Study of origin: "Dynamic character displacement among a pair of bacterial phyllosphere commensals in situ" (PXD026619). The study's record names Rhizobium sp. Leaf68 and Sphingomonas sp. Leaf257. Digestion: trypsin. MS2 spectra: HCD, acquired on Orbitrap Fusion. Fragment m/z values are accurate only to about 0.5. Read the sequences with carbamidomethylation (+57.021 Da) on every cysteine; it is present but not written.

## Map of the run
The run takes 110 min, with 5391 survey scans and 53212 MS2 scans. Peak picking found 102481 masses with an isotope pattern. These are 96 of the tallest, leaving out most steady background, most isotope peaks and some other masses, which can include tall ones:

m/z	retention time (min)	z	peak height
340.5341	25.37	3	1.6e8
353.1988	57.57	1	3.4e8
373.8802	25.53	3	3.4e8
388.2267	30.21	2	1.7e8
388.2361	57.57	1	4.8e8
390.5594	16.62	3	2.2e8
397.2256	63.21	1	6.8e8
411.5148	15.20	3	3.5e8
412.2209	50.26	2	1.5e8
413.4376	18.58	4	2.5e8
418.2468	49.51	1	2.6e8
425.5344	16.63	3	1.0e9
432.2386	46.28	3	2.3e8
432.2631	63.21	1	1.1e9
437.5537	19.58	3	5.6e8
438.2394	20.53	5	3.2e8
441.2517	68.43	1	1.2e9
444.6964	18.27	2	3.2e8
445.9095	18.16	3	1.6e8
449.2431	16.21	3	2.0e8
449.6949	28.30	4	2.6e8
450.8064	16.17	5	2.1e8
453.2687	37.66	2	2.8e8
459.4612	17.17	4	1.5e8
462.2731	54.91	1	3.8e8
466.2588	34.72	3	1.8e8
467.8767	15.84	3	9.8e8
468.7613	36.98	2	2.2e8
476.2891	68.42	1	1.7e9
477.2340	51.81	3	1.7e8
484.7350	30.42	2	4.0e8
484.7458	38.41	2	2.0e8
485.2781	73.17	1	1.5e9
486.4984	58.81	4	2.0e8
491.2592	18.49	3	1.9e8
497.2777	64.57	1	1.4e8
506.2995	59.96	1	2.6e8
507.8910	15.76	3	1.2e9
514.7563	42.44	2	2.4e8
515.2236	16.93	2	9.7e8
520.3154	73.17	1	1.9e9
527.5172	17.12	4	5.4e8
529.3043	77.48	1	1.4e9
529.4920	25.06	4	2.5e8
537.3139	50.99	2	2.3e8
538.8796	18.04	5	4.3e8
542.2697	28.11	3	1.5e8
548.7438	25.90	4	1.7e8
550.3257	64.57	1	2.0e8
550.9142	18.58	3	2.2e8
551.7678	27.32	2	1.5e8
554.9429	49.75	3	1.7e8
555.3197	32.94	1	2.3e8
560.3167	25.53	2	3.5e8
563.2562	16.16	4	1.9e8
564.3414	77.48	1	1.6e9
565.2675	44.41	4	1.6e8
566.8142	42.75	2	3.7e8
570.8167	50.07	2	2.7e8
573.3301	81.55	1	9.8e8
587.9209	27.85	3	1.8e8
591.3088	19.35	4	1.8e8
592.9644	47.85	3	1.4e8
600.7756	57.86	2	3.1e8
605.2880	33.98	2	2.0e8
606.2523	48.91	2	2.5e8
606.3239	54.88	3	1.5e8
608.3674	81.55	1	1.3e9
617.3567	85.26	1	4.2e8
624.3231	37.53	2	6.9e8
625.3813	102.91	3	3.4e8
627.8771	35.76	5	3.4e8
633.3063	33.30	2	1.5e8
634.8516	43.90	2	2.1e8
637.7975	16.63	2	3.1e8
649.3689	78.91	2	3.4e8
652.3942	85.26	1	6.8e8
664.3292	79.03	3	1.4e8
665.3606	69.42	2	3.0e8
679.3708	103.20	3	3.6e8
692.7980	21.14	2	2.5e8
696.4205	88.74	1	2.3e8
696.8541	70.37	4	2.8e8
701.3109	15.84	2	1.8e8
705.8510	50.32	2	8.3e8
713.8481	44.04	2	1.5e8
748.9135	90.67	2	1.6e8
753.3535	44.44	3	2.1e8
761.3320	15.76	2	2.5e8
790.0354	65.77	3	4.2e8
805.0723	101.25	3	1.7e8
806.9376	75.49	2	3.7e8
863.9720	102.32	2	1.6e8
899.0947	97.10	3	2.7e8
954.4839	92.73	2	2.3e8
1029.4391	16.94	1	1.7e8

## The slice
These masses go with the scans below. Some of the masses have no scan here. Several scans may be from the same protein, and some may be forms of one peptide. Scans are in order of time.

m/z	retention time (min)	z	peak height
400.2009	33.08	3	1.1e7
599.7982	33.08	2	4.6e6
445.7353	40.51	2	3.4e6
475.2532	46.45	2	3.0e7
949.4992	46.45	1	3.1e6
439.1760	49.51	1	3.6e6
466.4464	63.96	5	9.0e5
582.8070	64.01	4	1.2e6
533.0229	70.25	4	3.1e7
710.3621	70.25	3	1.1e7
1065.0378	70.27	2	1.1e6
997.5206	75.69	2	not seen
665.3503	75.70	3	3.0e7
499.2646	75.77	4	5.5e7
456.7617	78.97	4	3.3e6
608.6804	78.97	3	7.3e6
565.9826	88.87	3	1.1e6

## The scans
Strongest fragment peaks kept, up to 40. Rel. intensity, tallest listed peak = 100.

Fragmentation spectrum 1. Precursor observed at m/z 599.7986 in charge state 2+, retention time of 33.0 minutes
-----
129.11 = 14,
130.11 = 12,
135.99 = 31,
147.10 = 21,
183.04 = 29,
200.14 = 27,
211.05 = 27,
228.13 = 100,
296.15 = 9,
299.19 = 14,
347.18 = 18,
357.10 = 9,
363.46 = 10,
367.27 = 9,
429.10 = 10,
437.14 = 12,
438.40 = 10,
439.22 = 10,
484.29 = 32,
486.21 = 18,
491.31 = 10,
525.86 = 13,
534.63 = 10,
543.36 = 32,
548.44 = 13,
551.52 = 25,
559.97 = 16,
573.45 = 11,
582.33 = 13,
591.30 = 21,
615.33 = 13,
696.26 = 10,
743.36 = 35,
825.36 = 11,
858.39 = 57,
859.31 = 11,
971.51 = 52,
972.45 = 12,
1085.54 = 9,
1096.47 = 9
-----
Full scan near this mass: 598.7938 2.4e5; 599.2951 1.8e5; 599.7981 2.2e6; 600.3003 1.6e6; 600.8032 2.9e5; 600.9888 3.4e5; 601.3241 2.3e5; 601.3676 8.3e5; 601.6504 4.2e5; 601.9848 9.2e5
Candidate: LNLDQMHAEK (prob. 99%)
Protein: Dihydrolipoyl dehydrogenase (NS319_07810, A0A147HZB8, Sphingomonas sanguinis)
Fragment matches:
- y1-H2O, 129.11
- y1, 147.10
- a2, 200.14
- b2-NH3, 211.05
- b2, 228.13
- y5-H2O++, 299.19
- y3, 347.18
- y4, 484.29
- y8++, 486.21
- y9++, 543.36
- y5, 615.33
- y6, 743.36
- y7, 858.39
- y7 M+1, 859.31
- y8, 971.51
- y8 M+1, 972.45
- y9, 1085.54

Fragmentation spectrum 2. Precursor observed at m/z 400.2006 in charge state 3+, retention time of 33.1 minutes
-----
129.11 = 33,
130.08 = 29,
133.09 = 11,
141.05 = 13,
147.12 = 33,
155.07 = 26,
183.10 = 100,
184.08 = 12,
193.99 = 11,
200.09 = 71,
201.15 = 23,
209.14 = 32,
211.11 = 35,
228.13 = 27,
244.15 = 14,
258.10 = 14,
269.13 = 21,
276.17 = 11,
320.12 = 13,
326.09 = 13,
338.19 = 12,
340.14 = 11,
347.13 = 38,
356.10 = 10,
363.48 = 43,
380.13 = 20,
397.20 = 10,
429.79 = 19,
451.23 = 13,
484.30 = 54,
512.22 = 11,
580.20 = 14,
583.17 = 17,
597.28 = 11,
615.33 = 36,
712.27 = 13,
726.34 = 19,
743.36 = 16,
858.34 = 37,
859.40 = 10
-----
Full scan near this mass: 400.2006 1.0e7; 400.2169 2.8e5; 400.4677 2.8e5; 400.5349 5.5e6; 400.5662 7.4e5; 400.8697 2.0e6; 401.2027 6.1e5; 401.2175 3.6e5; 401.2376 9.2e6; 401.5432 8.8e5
The same neutral mass as scan 1, in a different charge state and at about the same time. Recurring here: that scan's b2, y1, y3, y4, y5, y6 and y7.
Candidate: LNLDQMHAEK (prob. 99%)
Protein: Dihydrolipoyl dehydrogenase (NS319_07810, A0A147HZB8, Sphingomonas sanguinis)
Fragment matches:
- y1-H2O, 129.11
- y1, 147.12
- a2, 200.09
- b2-NH3, 211.11
- b2, 228.13
- y2-H2O, 258.10
- y2, 276.17
- y3, 347.13
- y7++, 429.79
- y4, 484.30
- y5-H2O, 597.28
- y5, 615.33
- y6-NH3, 726.34
- y6, 743.36
- y7, 858.34
- y7 M+1, 859.40

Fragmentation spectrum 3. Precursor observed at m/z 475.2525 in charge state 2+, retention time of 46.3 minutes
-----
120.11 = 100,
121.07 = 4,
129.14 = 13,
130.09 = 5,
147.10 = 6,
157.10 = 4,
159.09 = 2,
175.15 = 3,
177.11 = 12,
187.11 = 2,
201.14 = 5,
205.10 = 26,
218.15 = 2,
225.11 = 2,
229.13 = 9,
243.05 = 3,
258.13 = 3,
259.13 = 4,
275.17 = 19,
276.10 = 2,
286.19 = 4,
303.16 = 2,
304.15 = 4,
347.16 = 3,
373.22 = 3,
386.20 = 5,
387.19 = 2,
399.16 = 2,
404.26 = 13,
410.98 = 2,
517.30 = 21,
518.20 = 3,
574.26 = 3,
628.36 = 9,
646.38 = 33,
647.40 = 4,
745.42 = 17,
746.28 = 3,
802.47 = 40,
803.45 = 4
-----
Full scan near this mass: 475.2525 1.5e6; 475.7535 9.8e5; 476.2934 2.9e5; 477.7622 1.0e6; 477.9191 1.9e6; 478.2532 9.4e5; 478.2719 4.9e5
Candidate: FGVEIEGAK (prob. 99%)
Protein: Dihydrolipoyl dehydrogenase (NS319_07810, A0A147HZB8, Sphingomonas sanguinis)
Fragment matches:
- y1-H2O, 129.14
- y1, 147.10
- a2, 177.11
- b2-H2O, 187.11
- y2-NH3, 201.14
- b2, 205.10
- y2, 218.15
- y3-NH3, 258.13
- y5++, 259.13
- y3, 275.17
- b3-H2O, 286.19
- b3, 304.15
- y7++, 373.22
- y4-H2O, 386.20
- y4, 404.26
- y5, 517.30
- y5 M+1, 518.20
- y6-H2O, 628.36
- y6, 646.38
- y7, 745.42
- y7 M+1, 746.28
- y8, 802.47

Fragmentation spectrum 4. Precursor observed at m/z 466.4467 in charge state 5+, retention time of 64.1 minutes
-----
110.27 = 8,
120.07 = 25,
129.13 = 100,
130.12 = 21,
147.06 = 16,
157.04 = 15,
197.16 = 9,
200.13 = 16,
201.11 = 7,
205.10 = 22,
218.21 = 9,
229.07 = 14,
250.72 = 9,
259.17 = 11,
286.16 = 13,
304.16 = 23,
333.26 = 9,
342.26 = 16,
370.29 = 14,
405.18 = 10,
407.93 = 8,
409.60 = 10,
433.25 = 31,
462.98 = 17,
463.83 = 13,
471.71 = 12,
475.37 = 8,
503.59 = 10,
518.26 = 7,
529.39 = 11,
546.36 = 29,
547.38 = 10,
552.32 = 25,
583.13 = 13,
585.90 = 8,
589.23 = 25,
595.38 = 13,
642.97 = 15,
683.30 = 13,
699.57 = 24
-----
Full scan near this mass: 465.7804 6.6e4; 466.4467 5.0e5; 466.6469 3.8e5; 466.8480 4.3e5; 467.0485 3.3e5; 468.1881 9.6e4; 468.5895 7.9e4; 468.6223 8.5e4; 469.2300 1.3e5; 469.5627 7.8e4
Compared with scan 3, the neutral mass is about 1378.71 Da heavier. Recurring here: that scan's b2, b3, y1 and y2.
Candidate: FGVEIEGAKLNLDQMHAEKAK (prob. 99%)
Protein: Dihydrolipoyl dehydrogenase (NS319_07810, A0A147HZB8, Sphingomonas sanguinis)
Fragment matches:
- imm F, 120.07
- y1-H2O, 129.13
- y1, 147.06
- y2-H2O, 200.13
- b2, 205.10
- y2, 218.21
- b3-H2O, 286.16
- b3, 304.16
- y6++, 342.26
- a4, 405.18
- y7++, 407.93
- b4, 433.25
- y8++, 471.71
- y4, 475.37
- a5, 518.26
- y9++ or y5-NH3, 529.39
- y5, 546.36
- y5 M+1, 547.38
- y10++, 585.90
- y11++, 642.97
- y6, 683.30
- y12++, 699.57

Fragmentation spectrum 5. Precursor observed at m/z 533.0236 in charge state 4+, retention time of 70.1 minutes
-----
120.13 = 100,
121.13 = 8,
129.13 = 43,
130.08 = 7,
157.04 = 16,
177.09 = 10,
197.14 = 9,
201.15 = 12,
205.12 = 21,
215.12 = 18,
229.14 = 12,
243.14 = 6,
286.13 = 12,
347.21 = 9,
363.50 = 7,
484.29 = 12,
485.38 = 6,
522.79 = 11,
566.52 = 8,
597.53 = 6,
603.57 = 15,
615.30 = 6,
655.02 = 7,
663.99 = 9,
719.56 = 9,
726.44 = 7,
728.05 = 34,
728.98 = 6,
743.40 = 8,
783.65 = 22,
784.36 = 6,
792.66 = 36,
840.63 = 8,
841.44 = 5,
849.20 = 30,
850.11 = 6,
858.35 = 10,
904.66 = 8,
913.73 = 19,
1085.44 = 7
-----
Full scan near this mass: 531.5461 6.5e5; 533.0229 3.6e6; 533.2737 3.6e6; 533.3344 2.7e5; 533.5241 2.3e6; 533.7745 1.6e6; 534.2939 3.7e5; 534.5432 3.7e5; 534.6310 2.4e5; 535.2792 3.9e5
Against scan 4, the neutral mass is about 199.13 Da lighter. Shared peaks include that scan's b2. Moved by the same mass: scan 4's y5 to 347.21 (y3 here), y6 to 484.29 (y4 here).
Candidate: FGVEIEGAKLNLDQMHAEK (prob. 99%)
Protein: Dihydrolipoyl dehydrogenase (NS319_07810, A0A147HZB8, Sphingomonas sanguinis)
Fragment matches:
- imm F, 120.13
- y1-H2O, 129.13
- a2, 177.09
- b2, 205.12
- b3-H2O, 286.13
- y3, 347.21
- y4, 484.29
- b10++, 522.79
- y15+++, 566.52
- y5, 615.30
- y11++, 663.99
- y6-NH3, 726.44
- y13++, 728.05
- y6, 743.40
- y14-H2O++, 783.65
- y14++, 792.66
- y15++, 849.20
- y7, 858.35
- y16-H2O++, 904.66
- y16++, 913.73
- y9, 1085.44

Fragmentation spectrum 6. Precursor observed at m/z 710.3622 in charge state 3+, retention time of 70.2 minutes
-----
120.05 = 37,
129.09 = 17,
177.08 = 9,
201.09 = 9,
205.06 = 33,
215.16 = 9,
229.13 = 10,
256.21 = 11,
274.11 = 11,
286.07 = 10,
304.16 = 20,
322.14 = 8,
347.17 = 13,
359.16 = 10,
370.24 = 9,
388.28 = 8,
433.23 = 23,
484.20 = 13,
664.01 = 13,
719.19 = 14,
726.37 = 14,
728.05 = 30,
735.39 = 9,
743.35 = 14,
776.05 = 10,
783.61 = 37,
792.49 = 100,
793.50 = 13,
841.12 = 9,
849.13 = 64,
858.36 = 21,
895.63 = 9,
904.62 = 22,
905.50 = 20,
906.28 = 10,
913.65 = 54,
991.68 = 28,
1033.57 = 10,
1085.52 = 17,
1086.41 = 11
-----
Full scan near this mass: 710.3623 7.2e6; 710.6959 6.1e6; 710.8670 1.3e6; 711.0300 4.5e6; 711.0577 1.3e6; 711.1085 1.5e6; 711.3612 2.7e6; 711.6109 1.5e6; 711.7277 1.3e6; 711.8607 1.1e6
The same neutral mass as scan 5, at another charge and at about the same time. Recurring here: that scan's y6, y7, y9, y11++, y13++, y14++, y15++ and y16++.
Candidate: FGVEIEGAKLNLDQMHAEK (prob. 99%)
Protein: Dihydrolipoyl dehydrogenase (NS319_07810, A0A147HZB8, Sphingomonas sanguinis)
Fragment matches:
- imm F, 120.05
- y1-H2O, 129.09
- a2, 177.08
- b2, 205.06
- b3-H2O, 286.07
- b3, 304.16
- y3, 347.17
- b4, 433.23
- y4, 484.20
- y11++, 664.01
- y6-NH3, 726.37
- y13++, 728.05
- y6, 743.35
- y14-H2O++, 783.61
- y14++, 792.49
- y15++, 849.13
- y7, 858.36
- y16-H2O++, 904.62
- y16++, 913.65
- y18++, 991.68
- y9, 1085.52
- y9 M+1, 1086.41

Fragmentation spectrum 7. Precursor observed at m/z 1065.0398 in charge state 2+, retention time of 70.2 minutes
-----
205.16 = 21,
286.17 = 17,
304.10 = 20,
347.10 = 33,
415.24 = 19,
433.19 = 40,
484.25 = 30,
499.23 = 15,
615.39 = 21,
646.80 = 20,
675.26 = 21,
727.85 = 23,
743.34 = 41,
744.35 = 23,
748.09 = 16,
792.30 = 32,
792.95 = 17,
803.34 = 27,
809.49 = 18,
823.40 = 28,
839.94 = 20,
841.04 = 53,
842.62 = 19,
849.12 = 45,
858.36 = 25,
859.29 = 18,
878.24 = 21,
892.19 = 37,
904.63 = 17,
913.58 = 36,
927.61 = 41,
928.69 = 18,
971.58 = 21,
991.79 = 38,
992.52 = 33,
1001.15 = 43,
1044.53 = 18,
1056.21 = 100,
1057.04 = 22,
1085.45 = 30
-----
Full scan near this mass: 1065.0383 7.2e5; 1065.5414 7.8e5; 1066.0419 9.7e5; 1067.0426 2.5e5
The same neutral mass as scan 5, at another charge and at about the same time. Shared peaks include scan 5's y5, y6, y7, y9, y13++, y14++, y15++ and y16++.
Candidate: FGVEIEGAKLNLDQMHAEK (prob. 99%)
Protein: Dihydrolipoyl dehydrogenase (NS319_07810, A0A147HZB8, Sphingomonas sanguinis)
Fragment matches:
- b2, 205.16
- b3-H2O, 286.17
- b3, 304.10
- y3, 347.10
- b4-H2O, 415.24
- b4, 433.19
- y4, 484.25
- y5, 615.39
- b6, 675.26
- y13++, 727.85
- y6, 743.34
- y6 M+1, 744.35
- y14++, 792.30
- b8, 803.34
- b15++, 823.40
- y15-H2O++, 839.94
- y15++, 849.12
- y7, 858.36
- b16++, 892.19
- y16-H2O++, 904.63
- y16++, 913.58
- b17++, 927.61
- y8, 971.58
- y18++ or b18++, 991.79
- b10, 1044.53
- p-H2O++, 1056.21
- y9, 1085.45

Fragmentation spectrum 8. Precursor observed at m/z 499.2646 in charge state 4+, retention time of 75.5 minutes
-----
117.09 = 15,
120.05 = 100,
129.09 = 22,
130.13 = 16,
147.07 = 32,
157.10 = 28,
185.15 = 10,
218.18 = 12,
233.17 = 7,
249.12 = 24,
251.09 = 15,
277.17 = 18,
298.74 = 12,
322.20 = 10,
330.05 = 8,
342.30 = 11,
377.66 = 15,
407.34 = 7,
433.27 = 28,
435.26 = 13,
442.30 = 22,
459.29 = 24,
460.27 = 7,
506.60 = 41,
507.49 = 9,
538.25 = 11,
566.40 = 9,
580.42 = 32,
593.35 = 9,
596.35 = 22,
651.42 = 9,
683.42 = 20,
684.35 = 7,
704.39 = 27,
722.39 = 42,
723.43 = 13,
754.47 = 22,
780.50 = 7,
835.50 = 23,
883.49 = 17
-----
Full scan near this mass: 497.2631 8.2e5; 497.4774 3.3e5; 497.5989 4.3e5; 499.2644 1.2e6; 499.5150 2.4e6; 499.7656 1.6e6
Candidate: ALLHASELFEEASHGALAK (prob. 99%)
Protein: Dihydrolipoyl dehydrogenase (NS319_07810, A0A147HZB8, Sphingomonas sanguinis)
Fragment matches:
- imm F, 120.05
- y1-H2O, 129.09
- y1, 147.07
- a2, 157.10
- b2, 185.15
- y2, 218.18
- y6++, 298.74
- y7++, 342.30
- a4, 407.34
- y9-H2O++, 433.27
- b4, 435.26
- y9++ or y5-NH3, 442.30
- y5, 459.29
- y5 M+1, 460.27
- y10++, 506.60
- y16+++, 566.40
- y11++, 580.42
- b6, 593.35
- y6, 596.35
- y7, 683.42
- y7 M+1, 684.35
- b7-H2O, 704.39
- b7, 722.39
- b7 M+1, 723.43
- y8, 754.47
- y15++, 780.50
- b8, 835.50
- y9, 883.49

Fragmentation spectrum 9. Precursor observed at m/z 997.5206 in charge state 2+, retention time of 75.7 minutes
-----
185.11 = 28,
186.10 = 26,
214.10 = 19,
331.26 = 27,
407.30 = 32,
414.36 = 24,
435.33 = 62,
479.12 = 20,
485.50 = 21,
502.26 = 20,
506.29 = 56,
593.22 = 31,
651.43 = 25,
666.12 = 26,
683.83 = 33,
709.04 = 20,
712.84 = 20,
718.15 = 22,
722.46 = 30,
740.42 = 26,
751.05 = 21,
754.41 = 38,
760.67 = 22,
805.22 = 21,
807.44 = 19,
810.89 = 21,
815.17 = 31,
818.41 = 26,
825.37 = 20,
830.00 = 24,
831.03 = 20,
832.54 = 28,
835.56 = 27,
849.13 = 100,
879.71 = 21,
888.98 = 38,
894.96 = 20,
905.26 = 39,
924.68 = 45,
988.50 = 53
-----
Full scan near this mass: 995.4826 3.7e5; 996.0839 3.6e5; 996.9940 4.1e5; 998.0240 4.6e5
The same neutral mass as scan 8, at another charge and at about the same time. Recurring here: that scan's b2, b4, b6, b7, b8 and y8.
Candidate: ALLHASELFEEASHGALAK (prob. 99%)
Protein: Dihydrolipoyl dehydrogenase (NS319_07810, A0A147HZB8, Sphingomonas sanguinis)
Fragment matches:
- b2, 185.11
- y3, 331.26
- a4, 407.30
- b4, 435.33
- b5, 506.29
- b6, 593.22
- b7, 722.46
- y8, 754.41
- a8, 807.44
- b16++, 832.54
- b8, 835.56
- y16++, 849.13
- b17++, 888.98
- b18++, 924.68
- p-H2O++, 988.50

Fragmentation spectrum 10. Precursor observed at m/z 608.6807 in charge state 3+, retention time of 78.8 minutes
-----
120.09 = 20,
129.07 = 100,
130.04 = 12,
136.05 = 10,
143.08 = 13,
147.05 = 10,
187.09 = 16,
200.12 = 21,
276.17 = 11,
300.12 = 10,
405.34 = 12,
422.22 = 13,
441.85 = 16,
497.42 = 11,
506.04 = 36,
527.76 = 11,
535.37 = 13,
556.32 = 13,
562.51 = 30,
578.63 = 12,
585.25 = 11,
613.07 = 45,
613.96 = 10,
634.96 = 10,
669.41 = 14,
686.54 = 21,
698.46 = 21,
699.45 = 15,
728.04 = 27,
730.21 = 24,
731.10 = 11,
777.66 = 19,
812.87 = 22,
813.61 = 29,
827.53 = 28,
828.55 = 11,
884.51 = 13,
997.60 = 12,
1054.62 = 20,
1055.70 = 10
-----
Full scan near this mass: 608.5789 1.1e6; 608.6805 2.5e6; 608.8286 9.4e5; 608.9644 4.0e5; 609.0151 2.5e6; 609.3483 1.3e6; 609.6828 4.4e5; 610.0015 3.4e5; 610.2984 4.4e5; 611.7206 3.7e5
Candidate: AKAVGELTGGIEYLFKK (prob. 99%)
Protein: Dihydrolipoyl dehydrogenase (NS319_07810, A0A147HZB8, Sphingomonas sanguinis)
Fragment matches:
- imm F, 120.09
- y1-H2O, 129.07
- imm Y, 136.05
- y1, 147.05
- b2, 200.12
- y3, 422.22
- y9++, 527.76
- y4, 535.37
- b6, 556.32
- y10++, 578.63
- y16+++, 585.25
- y11++, 634.96
- b7, 669.41
- y5, 698.46
- y13++, 728.04
- y14++, 777.66
- y15++, 812.87
- y6 or b9, 827.53
- b10, 884.51
- y8 or b11, 997.60
- y9, 1054.62
- y9 M+1, 1055.70

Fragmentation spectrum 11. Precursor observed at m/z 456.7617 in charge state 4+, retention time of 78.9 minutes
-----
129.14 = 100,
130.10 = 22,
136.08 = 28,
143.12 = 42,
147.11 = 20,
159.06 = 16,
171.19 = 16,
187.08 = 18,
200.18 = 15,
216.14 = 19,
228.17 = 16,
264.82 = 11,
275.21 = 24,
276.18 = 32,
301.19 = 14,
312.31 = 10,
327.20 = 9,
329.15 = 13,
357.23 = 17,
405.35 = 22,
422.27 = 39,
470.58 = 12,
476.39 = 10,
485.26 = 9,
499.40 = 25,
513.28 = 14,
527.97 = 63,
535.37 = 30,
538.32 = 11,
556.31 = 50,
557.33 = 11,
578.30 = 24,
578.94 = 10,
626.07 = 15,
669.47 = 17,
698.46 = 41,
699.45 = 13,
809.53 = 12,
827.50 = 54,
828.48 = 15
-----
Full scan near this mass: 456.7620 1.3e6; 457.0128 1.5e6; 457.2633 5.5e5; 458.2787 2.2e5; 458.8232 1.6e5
Same neutral mass as scan 10, in a different charge state and at about the same time. Recurring here: that scan's b6, b7, y1, y3, y4, y5, y9++ and y10++.
Candidate: AKAVGELTGGIEYLFKK (prob. 99%)
Protein: Dihydrolipoyl dehydrogenase (NS319_07810, A0A147HZB8, Sphingomonas sanguinis)
Fragment matches:
- y1-H2O, 129.14
- imm Y, 136.08
- y1, 147.11
- b2, 200.18
- y2, 275.21
- y3, 422.27
- y8++ or b11++, 499.40
- y9++, 527.97
- y4, 535.37
- b6-H2O, 538.32
- b6, 556.31
- b6 M+1, 557.33
- y10++, 578.30
- y11-H2O++, 626.07
- b7, 669.47
- y5, 698.46
- y6-H2O or b9-H2O, 809.53
- y6 or b9, 827.50

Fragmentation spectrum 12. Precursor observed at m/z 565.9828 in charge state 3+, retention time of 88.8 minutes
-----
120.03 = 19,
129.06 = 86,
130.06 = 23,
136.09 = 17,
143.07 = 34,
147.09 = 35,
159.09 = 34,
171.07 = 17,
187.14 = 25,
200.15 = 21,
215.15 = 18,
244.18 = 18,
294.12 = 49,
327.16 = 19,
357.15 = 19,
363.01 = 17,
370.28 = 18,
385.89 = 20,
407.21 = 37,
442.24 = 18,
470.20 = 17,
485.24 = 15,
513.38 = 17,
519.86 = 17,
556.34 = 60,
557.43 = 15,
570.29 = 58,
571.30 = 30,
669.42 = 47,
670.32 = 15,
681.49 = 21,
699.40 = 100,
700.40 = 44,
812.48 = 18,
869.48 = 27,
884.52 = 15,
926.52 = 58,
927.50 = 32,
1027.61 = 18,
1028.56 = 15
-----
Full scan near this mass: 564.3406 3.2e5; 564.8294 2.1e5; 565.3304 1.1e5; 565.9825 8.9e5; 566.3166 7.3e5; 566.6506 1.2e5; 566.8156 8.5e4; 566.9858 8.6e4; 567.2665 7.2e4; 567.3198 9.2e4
Relative to scan 11, the neutral mass is about 128.09 Da lighter. The peaks in common include scan 11's b2, b6, b7 and y1. Shifted by that mass: scan 11's y3 to 294.12 (y2 here), y4 to 407.21 (y3 here), y5 to 570.29 (y4 here).
Candidate: AKAVGELTGGIEYLFK (prob. 99%)
Protein: Dihydrolipoyl dehydrogenase (NS319_07810, A0A147HZB8, Sphingomonas sanguinis)
Fragment matches:
- imm F, 120.03
- y1-H2O, 129.06
- imm Y, 136.09
- y1, 147.09
- b2, 200.15
- y2, 294.12
- b4, 370.28
- b8++, 385.89
- y3, 407.21
- b6, 556.34
- b6 M+1, 557.43
- y4, 570.29
- b7, 669.42
- b7 M+1, 670.32
- y5, 699.40
- y5 M+1, 700.40
- y6, 812.48
- y7, 869.48
- b10, 884.52
- y8, 926.52
- y8 M+1, 927.50
- y9, 1027.61

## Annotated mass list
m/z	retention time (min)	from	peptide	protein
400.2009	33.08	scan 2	LNLDQMHAEK	Dihydrolipoyl dehydrogenase (A0A147HZB8)
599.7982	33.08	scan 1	LNLDQMHAEK	Dihydrolipoyl dehydrogenase (A0A147HZB8)
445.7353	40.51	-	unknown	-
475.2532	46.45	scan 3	FGVEIEGAK	Dihydrolipoyl dehydrogenase (A0A147HZB8)
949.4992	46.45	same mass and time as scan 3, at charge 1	FGVEIEGAK	Dihydrolipoyl dehydrogenase (A0A147HZB8)
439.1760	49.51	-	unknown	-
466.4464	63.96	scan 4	FGVEIEGAKLNLDQMHAEKAK	Dihydrolipoyl dehydrogenase (A0A147HZB8)
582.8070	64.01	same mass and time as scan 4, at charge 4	FGVEIEGAKLNLDQMHAEKAK	Dihydrolipoyl dehydrogenase (A0A147HZB8)
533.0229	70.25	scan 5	FGVEIEGAKLNLDQMHAEK	Dihydrolipoyl dehydrogenase (A0A147HZB8)
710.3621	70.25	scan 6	FGVEIEGAKLNLDQMHAEK	Dihydrolipoyl dehydrogenase (A0A147HZB8)
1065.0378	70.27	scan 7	FGVEIEGAKLNLDQMHAEK	Dihydrolipoyl dehydrogenase (A0A147HZB8)
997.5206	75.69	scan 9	ALLHASELFEEASHGALAK	Dihydrolipoyl dehydrogenase (A0A147HZB8)
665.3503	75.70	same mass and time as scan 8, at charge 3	ALLHASELFEEASHGALAK	Dihydrolipoyl dehydrogenase (A0A147HZB8)
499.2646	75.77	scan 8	ALLHASELFEEASHGALAK	Dihydrolipoyl dehydrogenase (A0A147HZB8)
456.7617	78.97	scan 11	AKAVGELTGGIEYLFKK	Dihydrolipoyl dehydrogenase (A0A147HZB8)
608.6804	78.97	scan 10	AKAVGELTGGIEYLFKK	Dihydrolipoyl dehydrogenase (A0A147HZB8)
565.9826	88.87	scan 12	AKAVGELTGGIEYLFK	Dihydrolipoyl dehydrogenase (A0A147HZB8)

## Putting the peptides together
- Scans 1, 2, 3, 4, 5, 6, 7, 8, 9, 10, 11 and 12: 7 peptides of Dihydrolipoyl dehydrogenase (NS319_07810, A0A147HZB8, Sphingomonas sanguinis). These scans cover residues 54-108 of its 464 residues.